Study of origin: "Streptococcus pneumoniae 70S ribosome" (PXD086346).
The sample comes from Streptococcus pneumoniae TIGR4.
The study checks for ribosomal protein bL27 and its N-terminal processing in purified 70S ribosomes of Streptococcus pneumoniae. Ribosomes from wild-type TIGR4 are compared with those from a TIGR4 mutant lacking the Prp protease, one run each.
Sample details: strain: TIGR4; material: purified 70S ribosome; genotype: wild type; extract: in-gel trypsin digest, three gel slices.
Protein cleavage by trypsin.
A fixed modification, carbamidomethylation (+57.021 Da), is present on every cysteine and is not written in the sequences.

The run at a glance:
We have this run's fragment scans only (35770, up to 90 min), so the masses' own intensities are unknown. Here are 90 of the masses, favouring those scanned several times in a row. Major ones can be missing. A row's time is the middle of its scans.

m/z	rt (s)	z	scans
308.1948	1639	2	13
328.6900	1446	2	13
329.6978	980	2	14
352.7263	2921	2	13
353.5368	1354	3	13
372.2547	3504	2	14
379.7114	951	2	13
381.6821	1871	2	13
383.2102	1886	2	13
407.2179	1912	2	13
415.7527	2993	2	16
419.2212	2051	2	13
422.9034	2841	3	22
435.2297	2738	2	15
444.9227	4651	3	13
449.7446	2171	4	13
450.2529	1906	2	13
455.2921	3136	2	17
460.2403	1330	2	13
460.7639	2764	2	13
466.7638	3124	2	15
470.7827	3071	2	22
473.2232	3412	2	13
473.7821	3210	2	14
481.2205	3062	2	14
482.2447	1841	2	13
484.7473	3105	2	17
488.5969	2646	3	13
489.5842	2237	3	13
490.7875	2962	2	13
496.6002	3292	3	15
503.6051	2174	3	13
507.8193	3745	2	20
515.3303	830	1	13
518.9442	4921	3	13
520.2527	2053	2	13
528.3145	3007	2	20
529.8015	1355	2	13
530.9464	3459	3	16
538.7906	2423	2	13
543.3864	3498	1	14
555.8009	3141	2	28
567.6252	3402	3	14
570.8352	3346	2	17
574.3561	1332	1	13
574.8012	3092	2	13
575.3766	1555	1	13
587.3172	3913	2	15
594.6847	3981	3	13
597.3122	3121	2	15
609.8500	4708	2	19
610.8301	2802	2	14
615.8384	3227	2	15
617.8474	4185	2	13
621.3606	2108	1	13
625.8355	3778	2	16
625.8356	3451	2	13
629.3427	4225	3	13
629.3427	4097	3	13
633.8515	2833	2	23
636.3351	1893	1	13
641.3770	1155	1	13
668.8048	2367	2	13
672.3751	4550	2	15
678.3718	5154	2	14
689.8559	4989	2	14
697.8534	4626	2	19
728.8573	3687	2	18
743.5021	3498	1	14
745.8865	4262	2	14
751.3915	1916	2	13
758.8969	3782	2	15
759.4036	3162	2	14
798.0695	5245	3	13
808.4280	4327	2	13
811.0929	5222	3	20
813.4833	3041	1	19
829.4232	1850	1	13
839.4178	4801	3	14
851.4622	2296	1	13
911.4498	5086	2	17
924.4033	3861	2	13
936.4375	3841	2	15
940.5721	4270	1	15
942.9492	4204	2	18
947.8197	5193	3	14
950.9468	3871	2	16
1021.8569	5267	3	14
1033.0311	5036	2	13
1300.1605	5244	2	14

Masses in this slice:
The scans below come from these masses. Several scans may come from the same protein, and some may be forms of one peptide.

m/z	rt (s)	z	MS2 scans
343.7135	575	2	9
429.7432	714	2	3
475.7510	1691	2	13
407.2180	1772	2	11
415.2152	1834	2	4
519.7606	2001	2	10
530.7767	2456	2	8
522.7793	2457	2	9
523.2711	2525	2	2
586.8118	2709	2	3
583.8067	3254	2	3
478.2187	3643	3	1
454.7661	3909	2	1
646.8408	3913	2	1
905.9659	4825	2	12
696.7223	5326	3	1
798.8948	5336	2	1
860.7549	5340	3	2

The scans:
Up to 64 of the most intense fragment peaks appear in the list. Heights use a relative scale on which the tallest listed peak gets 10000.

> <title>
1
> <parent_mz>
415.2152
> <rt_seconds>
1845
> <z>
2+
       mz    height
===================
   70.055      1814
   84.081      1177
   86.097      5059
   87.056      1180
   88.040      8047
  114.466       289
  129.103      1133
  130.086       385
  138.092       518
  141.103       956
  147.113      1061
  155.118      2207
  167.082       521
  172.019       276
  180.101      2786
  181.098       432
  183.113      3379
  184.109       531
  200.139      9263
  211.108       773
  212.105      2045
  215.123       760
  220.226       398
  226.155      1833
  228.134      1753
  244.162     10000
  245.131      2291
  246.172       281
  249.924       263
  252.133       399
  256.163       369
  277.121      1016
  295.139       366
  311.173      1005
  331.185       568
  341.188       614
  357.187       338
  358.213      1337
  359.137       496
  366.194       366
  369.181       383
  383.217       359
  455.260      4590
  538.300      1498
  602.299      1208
Labelled peaks: 147.113 [y1 +K], 244.162 [y2 +P], 358.213 [y3 +N], 455.260 [y4 +P], 602.299 [y5 +M(ox)], 228.134 [b2 +NL], 129.103 [y1-H2O], 130.086 [y1-NH3], 226.155 [y2-H2O], 341.188 [y3-NH3], 538.300 [y5-CH4SO], 211.108 [b2-NH3], 311.173 [b3-CH4SO], 87.056 [a1], 200.139 [a2], 383.217 [precursor-CH4SO++], 184.109 [internal-PN-CO], 212.105 [internal-PN], 359.137 [internal-M(ox)PN], 84.081 [K-NH3 immonium], 86.097 [L/I immonium]
Peptide call: NLM(ox)PNPK 0.99

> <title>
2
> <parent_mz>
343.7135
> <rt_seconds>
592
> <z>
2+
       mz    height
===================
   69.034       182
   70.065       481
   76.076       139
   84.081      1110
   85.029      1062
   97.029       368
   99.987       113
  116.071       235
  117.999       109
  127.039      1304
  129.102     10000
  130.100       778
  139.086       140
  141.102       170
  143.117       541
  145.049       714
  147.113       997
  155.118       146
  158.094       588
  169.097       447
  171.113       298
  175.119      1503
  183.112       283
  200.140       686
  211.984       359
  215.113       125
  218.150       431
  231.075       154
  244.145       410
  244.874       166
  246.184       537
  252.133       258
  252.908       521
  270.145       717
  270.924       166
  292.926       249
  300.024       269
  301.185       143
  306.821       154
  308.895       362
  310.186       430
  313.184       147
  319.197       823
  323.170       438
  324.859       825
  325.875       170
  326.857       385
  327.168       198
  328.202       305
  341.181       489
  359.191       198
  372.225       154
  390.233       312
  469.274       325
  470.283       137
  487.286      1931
Labelled peaks: 147.113 [y1 +K], 218.150 [y2 +A], 319.197 [y3 +T], 390.233 [y4 +A], 487.286 [y5 +P], 244.145 [y5++], 200.140 [b2 +AK], 469.274 [b5 +PAT], 129.102 [y1-H2O], 301.185 [y3-H2O], 372.225 [y4-H2O], 183.112 [b2-NH3], 252.133 [internal-PAT-H2O], 270.145 [internal-PAT], 341.181 [internal-PATA], 70.065 [P immonium], 84.081 [K-NH3 immonium]
Peptide call: AKPATAK 0.95

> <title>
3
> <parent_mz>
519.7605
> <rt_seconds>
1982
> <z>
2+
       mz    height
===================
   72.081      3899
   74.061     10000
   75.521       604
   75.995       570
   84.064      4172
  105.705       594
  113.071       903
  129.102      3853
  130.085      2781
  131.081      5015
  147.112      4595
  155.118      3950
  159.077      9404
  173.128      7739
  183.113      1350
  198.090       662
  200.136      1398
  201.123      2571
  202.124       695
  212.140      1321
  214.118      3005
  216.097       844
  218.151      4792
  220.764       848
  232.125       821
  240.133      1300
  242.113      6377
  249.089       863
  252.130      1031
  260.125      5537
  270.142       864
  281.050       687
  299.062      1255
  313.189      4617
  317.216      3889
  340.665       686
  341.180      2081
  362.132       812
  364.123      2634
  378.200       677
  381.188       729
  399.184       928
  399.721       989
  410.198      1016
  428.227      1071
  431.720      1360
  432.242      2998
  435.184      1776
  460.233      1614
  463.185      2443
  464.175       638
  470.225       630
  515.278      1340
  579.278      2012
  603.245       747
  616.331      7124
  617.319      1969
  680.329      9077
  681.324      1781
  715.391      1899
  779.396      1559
Labelled peaks: 147.112 [y1 +K], 218.151 [y2 +A], 317.216 [y3 +V], 432.242 [y4 +D], 579.278 [y5 +M(ox)], 680.329 [y6 +T], 340.665 [y6++], 779.396 [y7 +V], 159.077 [b2 +TG], 260.125 [b3 +T], 460.233 [b5 +VT], 129.102 [y1-H2O], 130.085 [y1-NH3], 201.123 [y2-NH3], 515.278 [y5-CH4SO], 616.331 [y6-CH4SO], 431.720 [y8-H2O++], 242.113 [b3-H2O], 341.180 [b4-H2O], 74.061 [a1], 131.081 [a2], 232.125 [a3], 249.089 [internal-TM(ox)], 463.185 [internal-VTM(ox)D], 72.081 [V immonium]
Peptide call: TGTVTM(ox)DVAK 0.99

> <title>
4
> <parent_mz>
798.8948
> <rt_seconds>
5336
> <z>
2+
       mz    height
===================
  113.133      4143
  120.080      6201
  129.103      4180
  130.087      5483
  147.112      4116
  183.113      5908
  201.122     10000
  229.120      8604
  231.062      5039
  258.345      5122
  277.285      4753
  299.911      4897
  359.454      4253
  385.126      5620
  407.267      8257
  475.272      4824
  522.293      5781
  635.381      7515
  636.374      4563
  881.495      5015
Labelled peaks: 147.112 [y1 +K], 407.267 [y3 +FL], 522.293 [y4 +D], 635.381 [y5 +L], 229.120 [b2 +ID], 129.103 [y1-H2O], 130.087 [y1-NH3], 201.122 [a2], 231.062 [internal-DD], 120.080 [F immonium]
Peptide call: IDDDEQFVLDFLK 0.90

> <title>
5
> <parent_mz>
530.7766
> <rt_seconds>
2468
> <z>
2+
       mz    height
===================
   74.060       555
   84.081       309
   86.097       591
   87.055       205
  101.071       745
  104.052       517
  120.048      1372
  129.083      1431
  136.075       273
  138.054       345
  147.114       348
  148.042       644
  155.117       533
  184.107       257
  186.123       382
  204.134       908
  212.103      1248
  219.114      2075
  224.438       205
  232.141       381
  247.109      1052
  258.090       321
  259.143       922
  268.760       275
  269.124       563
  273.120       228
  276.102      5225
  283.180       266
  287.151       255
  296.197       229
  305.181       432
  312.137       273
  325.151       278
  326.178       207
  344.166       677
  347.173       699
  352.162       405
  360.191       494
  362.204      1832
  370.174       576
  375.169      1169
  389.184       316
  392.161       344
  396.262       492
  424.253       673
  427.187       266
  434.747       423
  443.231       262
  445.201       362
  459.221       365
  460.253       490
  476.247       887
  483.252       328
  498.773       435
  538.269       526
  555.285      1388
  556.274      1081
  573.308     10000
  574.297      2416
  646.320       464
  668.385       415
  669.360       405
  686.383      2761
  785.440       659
Labelled peaks: 147.114 [y1 +K], 204.134 [y2 +G], 305.181 [y3 +T], 362.204 [y4 +G], 476.247 [y5 +N], 573.308 [y6 +P], 287.151 [y6++], 686.383 [y7 +L], 785.440 [y8 +V], 276.102 [b3 +GAM(ox)], 375.169 [b4 +V], 186.123 [y2-H2O], 459.221 [y5-NH3], 555.285 [y6-H2O], 556.274 [y6-NH3], 668.385 [y7-H2O], 669.360 [y7-NH3], 212.103 [b3-CH4SO], 258.090 [b3-H2O], 424.253 [b5-CH4SO], 101.071 [a2], 347.173 [a4], 247.109 [internal-M(ox)V], 269.124 [internal-PNG], 273.120 [internal-NGT], 370.174 [internal-PNGT], 74.060 [T immonium], 84.081 [K-NH3 immonium], 86.097 [L/I immonium], 87.055 [N immonium], 104.052 [M immonium]
Peptide call: GAM(ox)VLPNGTGK 0.99

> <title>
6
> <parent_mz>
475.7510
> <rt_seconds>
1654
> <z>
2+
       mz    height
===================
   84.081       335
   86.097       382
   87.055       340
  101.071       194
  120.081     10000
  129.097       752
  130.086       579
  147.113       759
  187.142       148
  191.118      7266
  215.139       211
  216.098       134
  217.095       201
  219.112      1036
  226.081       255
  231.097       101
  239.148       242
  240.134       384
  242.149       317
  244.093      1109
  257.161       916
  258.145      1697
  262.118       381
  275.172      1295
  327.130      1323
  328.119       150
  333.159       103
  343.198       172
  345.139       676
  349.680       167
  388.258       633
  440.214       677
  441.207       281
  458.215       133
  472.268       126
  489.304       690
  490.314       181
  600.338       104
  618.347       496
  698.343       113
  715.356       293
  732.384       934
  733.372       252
Labelled peaks: 147.113 [y1 +K], 275.172 [y2 +Q], 388.258 [y3 +I], 489.304 [y4 +T], 618.347 [y5 +E], 732.384 [y6 +N], 219.112 [b2 +AF], 333.159 [b3 +N], 130.086 [y1-NH3], 257.161 [y2-H2O], 258.145 [y2-NH3], 472.268 [y4-NH3], 600.338 [y5-H2O], 715.356 [y6-NH3], 191.118 [a2], 215.139 [internal-TI], 216.098 [internal-NE-CO], 226.081 [internal-NE-H2O], 231.097 [internal-ET], 242.149 [internal-IQ], 244.093 [internal-NE], 262.118 [internal-FN], 327.130 [internal-NET-H2O], 343.198 [internal-TIQ], 345.139 [internal-NET], 84.081 [K-NH3 immonium], 86.097 [L/I immonium], 87.055 [N immonium], 101.071 [Q immonium], 120.081 [F immonium]
Peptide call: AFNETIQK 0.99

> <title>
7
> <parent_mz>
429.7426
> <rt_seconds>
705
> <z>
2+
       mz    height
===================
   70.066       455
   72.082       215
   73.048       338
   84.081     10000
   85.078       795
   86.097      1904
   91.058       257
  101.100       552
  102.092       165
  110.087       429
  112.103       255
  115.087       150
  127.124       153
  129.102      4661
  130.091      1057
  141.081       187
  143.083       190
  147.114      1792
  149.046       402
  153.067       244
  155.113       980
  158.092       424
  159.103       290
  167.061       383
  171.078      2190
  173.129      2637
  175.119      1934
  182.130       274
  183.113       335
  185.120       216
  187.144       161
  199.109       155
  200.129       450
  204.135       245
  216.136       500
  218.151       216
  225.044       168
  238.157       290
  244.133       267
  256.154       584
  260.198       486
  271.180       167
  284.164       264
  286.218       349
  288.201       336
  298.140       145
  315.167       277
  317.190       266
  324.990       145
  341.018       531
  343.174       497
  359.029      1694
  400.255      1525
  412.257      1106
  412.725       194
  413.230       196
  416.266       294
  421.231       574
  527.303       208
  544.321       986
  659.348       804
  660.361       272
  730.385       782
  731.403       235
Labelled peaks: 175.119 [y1 +R], 288.201 [y2 +I], 416.266 [y3 +Q], 544.321 [y4 +Q], 659.348 [y5 +D], 730.385 [y6 +A], 315.167 [b3 +KAD], 158.092 [y1-NH3], 271.180 [y2-NH3], 182.130 [b2-H2O], 183.113 [b2-NH3], 298.140 [b3-NH3], 421.231 [precursor-NH3++], 84.081 [K-NH3 immonium], 86.097 [L/I immonium]
Peptide call: KADQQIR 0.99

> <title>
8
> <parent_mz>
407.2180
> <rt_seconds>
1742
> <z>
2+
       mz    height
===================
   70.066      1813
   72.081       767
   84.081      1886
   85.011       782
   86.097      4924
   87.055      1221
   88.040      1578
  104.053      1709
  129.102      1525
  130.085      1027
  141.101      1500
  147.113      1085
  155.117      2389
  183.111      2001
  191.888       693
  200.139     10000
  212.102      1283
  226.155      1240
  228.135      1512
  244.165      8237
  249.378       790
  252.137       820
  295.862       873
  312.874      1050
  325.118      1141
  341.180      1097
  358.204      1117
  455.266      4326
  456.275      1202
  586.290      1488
Compared with scan 1, this peptide measures about 15.99 Da lighter. Recurring here: that scan's b2, y1, y2, y3 and y4.
Labelled peaks: 147.113 [y1 +K], 244.165 [y2 +P], 358.204 [y3 +N], 455.266 [y4 +P], 586.290 [y5 +M], 228.135 [b2 +NL], 129.102 [y1-H2O], 130.085 [y1-NH3], 226.155 [y2-H2O], 341.180 [y3-NH3], 87.055 [a1], 200.139 [a2], 212.102 [internal-PN], 70.066 [P immonium], 84.081 [K-NH3 immonium], 86.097 [L/I immonium], 104.053 [M immonium]
Peptide call: NLMPNPK 0.99

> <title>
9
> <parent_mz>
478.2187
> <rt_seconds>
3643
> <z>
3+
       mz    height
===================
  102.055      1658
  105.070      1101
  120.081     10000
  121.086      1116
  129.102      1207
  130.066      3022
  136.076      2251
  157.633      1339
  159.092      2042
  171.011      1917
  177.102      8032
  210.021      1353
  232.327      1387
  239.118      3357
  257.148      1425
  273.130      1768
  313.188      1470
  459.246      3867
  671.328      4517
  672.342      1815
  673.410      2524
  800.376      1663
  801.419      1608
Labelled peaks: 459.246 [y3 +HFR], 671.328 [y5 +PD], 800.376 [y6 +E], 177.102 [a2], 102.055 [E immonium], 120.081 [F immonium], 159.092 [W immonium], 121.086 [F immonium isotope]
Peptide call: GFNWQEPDHFR 0.90

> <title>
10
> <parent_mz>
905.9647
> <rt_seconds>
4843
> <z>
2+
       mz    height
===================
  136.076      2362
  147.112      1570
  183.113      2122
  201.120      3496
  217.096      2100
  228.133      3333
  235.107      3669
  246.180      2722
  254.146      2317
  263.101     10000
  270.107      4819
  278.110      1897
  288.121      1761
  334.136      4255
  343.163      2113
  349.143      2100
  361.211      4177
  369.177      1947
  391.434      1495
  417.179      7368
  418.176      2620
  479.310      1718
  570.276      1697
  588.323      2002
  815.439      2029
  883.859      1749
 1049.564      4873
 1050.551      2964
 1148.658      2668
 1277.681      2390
Labelled peaks: 147.112 [y1 +K], 246.180 [y2 +V], 361.211 [y3 +D], 1049.564 [y9], 1277.681 [y11 +EV], 263.101 [b2 +FD], 334.136 [b3 +A], 417.179 [b4-H2O], 235.107 [a2], 228.133 [internal-NL], 278.110 [internal-YN], 136.076 [Y immonium]
Peptide call: FDATVEVAYNLNIDVK 0.90

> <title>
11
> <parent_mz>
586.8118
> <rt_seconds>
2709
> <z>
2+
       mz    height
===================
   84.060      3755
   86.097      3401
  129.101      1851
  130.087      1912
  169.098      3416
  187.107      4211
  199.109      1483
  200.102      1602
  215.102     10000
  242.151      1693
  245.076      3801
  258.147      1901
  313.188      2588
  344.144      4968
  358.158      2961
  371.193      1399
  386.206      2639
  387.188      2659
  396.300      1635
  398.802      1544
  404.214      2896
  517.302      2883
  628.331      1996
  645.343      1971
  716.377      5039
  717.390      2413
Labelled peaks: 404.214 [y3 +QEK], 517.302 [y4 +I], 215.102 [b2 +VD], 344.144 [b3 +E], 129.101 [y1-H2O], 130.087 [y1-NH3], 258.147 [y2-H2O], 386.206 [y3-H2O], 387.188 [y3-NH3], 628.331 [y5-NH3], 187.107 [a2], 200.102 [internal-AQ], 242.151 [internal-QI], 245.076 [internal-DE], 313.188 [internal-LAQ], 358.158 [internal-DEL], 371.193 [internal-IQE], 86.097 [L/I immonium]
Peptide call: VDELAQIQEK 0.90

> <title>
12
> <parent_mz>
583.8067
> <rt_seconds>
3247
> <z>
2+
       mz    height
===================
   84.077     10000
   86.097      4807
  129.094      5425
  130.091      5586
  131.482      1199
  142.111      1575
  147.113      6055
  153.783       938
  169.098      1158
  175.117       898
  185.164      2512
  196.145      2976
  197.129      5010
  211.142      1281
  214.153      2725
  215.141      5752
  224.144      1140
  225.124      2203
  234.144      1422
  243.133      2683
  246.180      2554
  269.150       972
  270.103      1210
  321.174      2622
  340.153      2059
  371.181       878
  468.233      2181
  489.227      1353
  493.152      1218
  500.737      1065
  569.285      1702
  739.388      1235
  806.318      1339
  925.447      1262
Labelled peaks: 147.113 [y1 +K], 234.144 [y2 +S], 321.174 [y3 +S], 468.233 [y4 +F], 569.285 [y5 +T], 739.388 [y7 +GL], 925.447 [y9 +DA], 225.124 [b2-NH3], 340.153 [b3-NH3], 214.153 [a2], 86.097 [L/I immonium]
Peptide call: QLDAGLTFSSK 0.99

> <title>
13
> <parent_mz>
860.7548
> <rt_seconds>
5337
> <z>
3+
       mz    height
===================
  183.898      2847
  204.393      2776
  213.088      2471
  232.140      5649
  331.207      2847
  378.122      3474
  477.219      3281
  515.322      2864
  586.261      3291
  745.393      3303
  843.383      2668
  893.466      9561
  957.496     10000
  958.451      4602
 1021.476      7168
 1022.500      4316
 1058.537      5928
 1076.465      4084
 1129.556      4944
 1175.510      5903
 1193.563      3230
Labelled peaks: 232.140 [y2 +GR], 331.207 [y3 +V], 1021.476 [y9], 1193.563 [y11 +AT], 586.261 [b5], 1076.465 [b9], 1129.556 [y11-CH4SO]
Peptide call: INDGWLDFDVVIATPDM(ox)M(ox)ALVGR 0.90

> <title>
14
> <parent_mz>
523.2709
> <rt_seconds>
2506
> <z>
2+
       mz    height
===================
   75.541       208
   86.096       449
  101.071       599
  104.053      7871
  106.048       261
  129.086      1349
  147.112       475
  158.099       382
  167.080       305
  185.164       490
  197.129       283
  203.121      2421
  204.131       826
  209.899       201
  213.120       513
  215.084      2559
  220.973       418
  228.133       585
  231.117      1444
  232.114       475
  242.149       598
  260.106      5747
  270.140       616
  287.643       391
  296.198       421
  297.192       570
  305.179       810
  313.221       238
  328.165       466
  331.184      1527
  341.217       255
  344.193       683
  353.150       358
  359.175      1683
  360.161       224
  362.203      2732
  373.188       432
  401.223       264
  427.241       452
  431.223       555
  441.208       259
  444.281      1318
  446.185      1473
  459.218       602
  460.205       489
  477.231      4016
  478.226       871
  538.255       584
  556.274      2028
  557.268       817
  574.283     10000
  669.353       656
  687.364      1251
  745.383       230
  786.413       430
Relative to scan 5, this peptide measures about 15.01 Da lighter. Recurring here: scan 5's y1, y2, y3 and y4.
Labelled peaks: 147.112 [y1 +K], 204.131 [y2 +G], 305.179 [y3 +T], 362.203 [y4 +G], 477.231 [y5 +N(deam)], 574.283 [y6 +P], 287.643 [y6++], 687.364 [y7 +L], 344.193 [y7++], 260.106 [b3 +GAM], 359.175 [b4 +V], 459.218 [y5-H2O], 460.205 [y5-NH3], 556.274 [y6-H2O], 669.353 [y7-H2O], 101.071 [a2], 232.114 [a3], 203.121 [internal-MV-CO], 231.117 [internal-MV], 86.096 [L/I immonium], 104.053 [M immonium]
Peptide call: GAMVLPN(deam)GTGK 0.98

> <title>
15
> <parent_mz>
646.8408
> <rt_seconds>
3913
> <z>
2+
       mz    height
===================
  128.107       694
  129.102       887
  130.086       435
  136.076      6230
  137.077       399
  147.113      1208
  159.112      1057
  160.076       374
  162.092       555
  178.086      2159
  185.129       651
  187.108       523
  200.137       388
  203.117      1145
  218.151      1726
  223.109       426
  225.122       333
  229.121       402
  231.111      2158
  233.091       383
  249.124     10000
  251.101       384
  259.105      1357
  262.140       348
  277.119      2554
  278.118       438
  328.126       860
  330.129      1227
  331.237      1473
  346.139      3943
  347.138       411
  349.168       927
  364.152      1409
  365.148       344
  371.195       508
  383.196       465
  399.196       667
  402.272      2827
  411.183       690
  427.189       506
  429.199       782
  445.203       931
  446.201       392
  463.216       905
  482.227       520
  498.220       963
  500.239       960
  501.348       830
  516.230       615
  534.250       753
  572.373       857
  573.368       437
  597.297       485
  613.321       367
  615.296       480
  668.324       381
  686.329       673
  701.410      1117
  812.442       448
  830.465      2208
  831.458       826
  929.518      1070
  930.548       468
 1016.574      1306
Labelled peaks: 147.113 [y1 +K], 218.151 [y2 +A], 331.237 [y3 +L], 402.272 [y4 +A], 501.348 [y5 +V], 572.373 [y6 +A], 701.410 [y7 +E], 830.465 [y8 +E], 929.518 [y9 +V], 1016.574 [y10 +S], 277.119 [b2 +(ac)-AY], 364.152 [b3 +S], 463.216 [b4 +V], 129.102 [y1-H2O], 130.086 [y1-NH3], 812.442 [y8-H2O], 259.105 [b2-H2O], 346.139 [b3-H2O], 445.203 [b4-H2O], 249.124 [a2], 159.112 [internal-SV-CO], 185.129 [internal-AL], 187.108 [internal-SV], 229.121 [internal-VE], 330.129 [internal-EEA], 371.195 [internal-EAVA], 429.199 [internal-VEEA], 136.076 [Y immonium]
Peptide call: (ac)-AYSVEEAVALAK 0.85

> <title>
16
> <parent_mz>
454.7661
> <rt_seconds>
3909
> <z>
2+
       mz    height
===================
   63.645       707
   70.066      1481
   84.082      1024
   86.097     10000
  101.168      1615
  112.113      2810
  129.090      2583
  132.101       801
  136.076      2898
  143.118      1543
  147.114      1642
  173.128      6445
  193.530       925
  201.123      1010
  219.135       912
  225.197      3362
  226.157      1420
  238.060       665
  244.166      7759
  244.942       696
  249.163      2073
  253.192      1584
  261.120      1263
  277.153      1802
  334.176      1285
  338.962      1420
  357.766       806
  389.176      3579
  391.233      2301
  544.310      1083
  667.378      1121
Labelled peaks: 147.114 [y1 +K], 244.166 [y2 +P], 391.233 [y3 +F], 667.378 [y5 +YI], 226.157 [y2-H2O], 334.176 [internal-GLY], 70.066 [P immonium], 84.082 [K-NH3 immonium], 86.097 [L/I immonium], 136.076 [Y immonium]
Peptide call: AGLYIFPK 0.95

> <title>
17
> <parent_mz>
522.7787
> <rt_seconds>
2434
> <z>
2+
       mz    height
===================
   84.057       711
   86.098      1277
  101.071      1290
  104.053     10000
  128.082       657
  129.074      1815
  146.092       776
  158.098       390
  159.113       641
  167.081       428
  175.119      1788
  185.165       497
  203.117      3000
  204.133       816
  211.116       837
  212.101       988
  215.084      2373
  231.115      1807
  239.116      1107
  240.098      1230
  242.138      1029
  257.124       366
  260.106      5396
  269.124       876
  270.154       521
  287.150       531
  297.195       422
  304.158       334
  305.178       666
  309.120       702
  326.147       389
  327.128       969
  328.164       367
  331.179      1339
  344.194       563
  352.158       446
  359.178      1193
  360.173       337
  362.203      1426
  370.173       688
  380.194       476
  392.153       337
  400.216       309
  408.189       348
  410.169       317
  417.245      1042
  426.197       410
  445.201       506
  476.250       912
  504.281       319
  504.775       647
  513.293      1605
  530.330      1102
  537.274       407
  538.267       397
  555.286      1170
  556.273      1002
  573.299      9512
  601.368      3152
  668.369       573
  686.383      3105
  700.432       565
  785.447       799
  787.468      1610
Relative to scan 14, this peptide measures about 0.98 Da lighter. Recurring here: scan 14's b3, b4, y2, y3 and y4. Moved by the same mass, divided by the ion's charge: scan 14's y5 to 476.250, y6 to 573.299, y6++ to 287.150, y7 to 686.383.
Labelled peaks: 204.133 [y2 +GK], 305.178 [y3 +T], 362.203 [y4 +G], 476.250 [y5 +N], 573.299 [y6 +P], 287.150 [y6++], 686.383 [y7 +L], 785.447 [y8 +V], 260.106 [b3 +GAM], 359.178 [b4 +V], 344.194 [y4-H2O], 555.286 [y6-H2O], 556.273 [y6-NH3], 668.369 [y7-H2O], 101.071 [a2], 331.179 [a4], 212.101 [internal-PN], 231.115 [internal-MV], 269.124 [internal-PNG], 370.173 [internal-PNGT], 86.098 [L/I immonium], 104.053 [M immonium]
Peptide call: GAMVLPNGTGK 0.99
Likely co-fragmented peptide: QQSVAIIER, charge 2, m/z 522.30; its peaks: 175.119 [y1], 257.124 [b2], 417.245 [y3], 530.330 [y4], 601.368 [y5], 700.432 [y6], 787.468 [y7]

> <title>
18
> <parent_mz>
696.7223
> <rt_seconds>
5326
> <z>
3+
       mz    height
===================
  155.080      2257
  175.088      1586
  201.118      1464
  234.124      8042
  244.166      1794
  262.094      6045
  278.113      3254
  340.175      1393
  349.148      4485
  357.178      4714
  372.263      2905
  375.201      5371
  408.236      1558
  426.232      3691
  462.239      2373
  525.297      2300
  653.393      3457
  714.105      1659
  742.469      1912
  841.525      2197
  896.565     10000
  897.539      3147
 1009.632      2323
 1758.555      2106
Labelled peaks: 244.166 [y2 +PK], 372.263 [y3 +K], 742.469 [y7], 896.565 [y9 +PG], 1009.632 [y10 +I], 375.201 [b3 +NFI], 234.124 [a2], 155.080 [internal-PG], 278.113 [internal-YN], 349.148 [internal-YNA], 357.178 [internal-IQD], 426.232 [internal-PGLSA]
Peptide call: NFIYNAIQDIPGLSAVKPK 0.90

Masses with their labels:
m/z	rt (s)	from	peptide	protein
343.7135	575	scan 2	AKPATAK	rplA
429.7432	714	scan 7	KADQQIR	rplA
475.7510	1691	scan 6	AFNETIQK	rplA
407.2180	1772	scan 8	NLMPNPK	rplA
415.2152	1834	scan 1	NLM(ox)PNPK	rplA
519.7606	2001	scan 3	TGTVTM(ox)DVAK	rplA
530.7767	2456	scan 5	GAM(ox)VLPNGTGK	rplA
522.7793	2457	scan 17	GAMVLPNGTGK	rplA
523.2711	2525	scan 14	GAMVLPN(deam)GTGK	rplA
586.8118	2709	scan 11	VDELAQIQEK	alanine transaminase (A0A0H2URS4)
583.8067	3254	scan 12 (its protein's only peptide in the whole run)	QLDAGLTFSSK	SP_0034 (or a close relative) (rests on one peptide)
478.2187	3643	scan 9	GFNWQEPDHFR	alanine transaminase (A0A0H2URS4)
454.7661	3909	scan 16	AGLYIFPK	alanine transaminase (A0A0H2URS4)
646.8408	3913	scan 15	(ac)-AYSVEEAVALAK	rplA
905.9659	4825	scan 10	FDATVEVAYNLNIDVK	rplA
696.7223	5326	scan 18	NFIYNAIQDIPGLSAVKPK	alanine transaminase (A0A0H2URS4)
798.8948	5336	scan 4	IDDDEQFVLDFLK	alanine transaminase (A0A0H2URS4)
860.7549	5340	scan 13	INDGWLDFDVVIATPDM(ox)M(ox)ALVGR	rplA

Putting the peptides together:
- Scans 1, 2, 3, 5, 6, 7, 8, 10, 13, 14, 15 and 17: 9 peptides of Large ribosomal subunit protein uL1 (rplA, P66095). These scans cover residues 20-31, 38-71, 104-126, 135-151 and 191-205 of its 229 residues.
- Scans 4, 9, 11, 16 and 18: 5 peptides of alanine transaminase (SP_1994, A0A0H2URS4). These scans cover residues 311-337, 345-357, 368-378 and 385-394 of its 404 residues.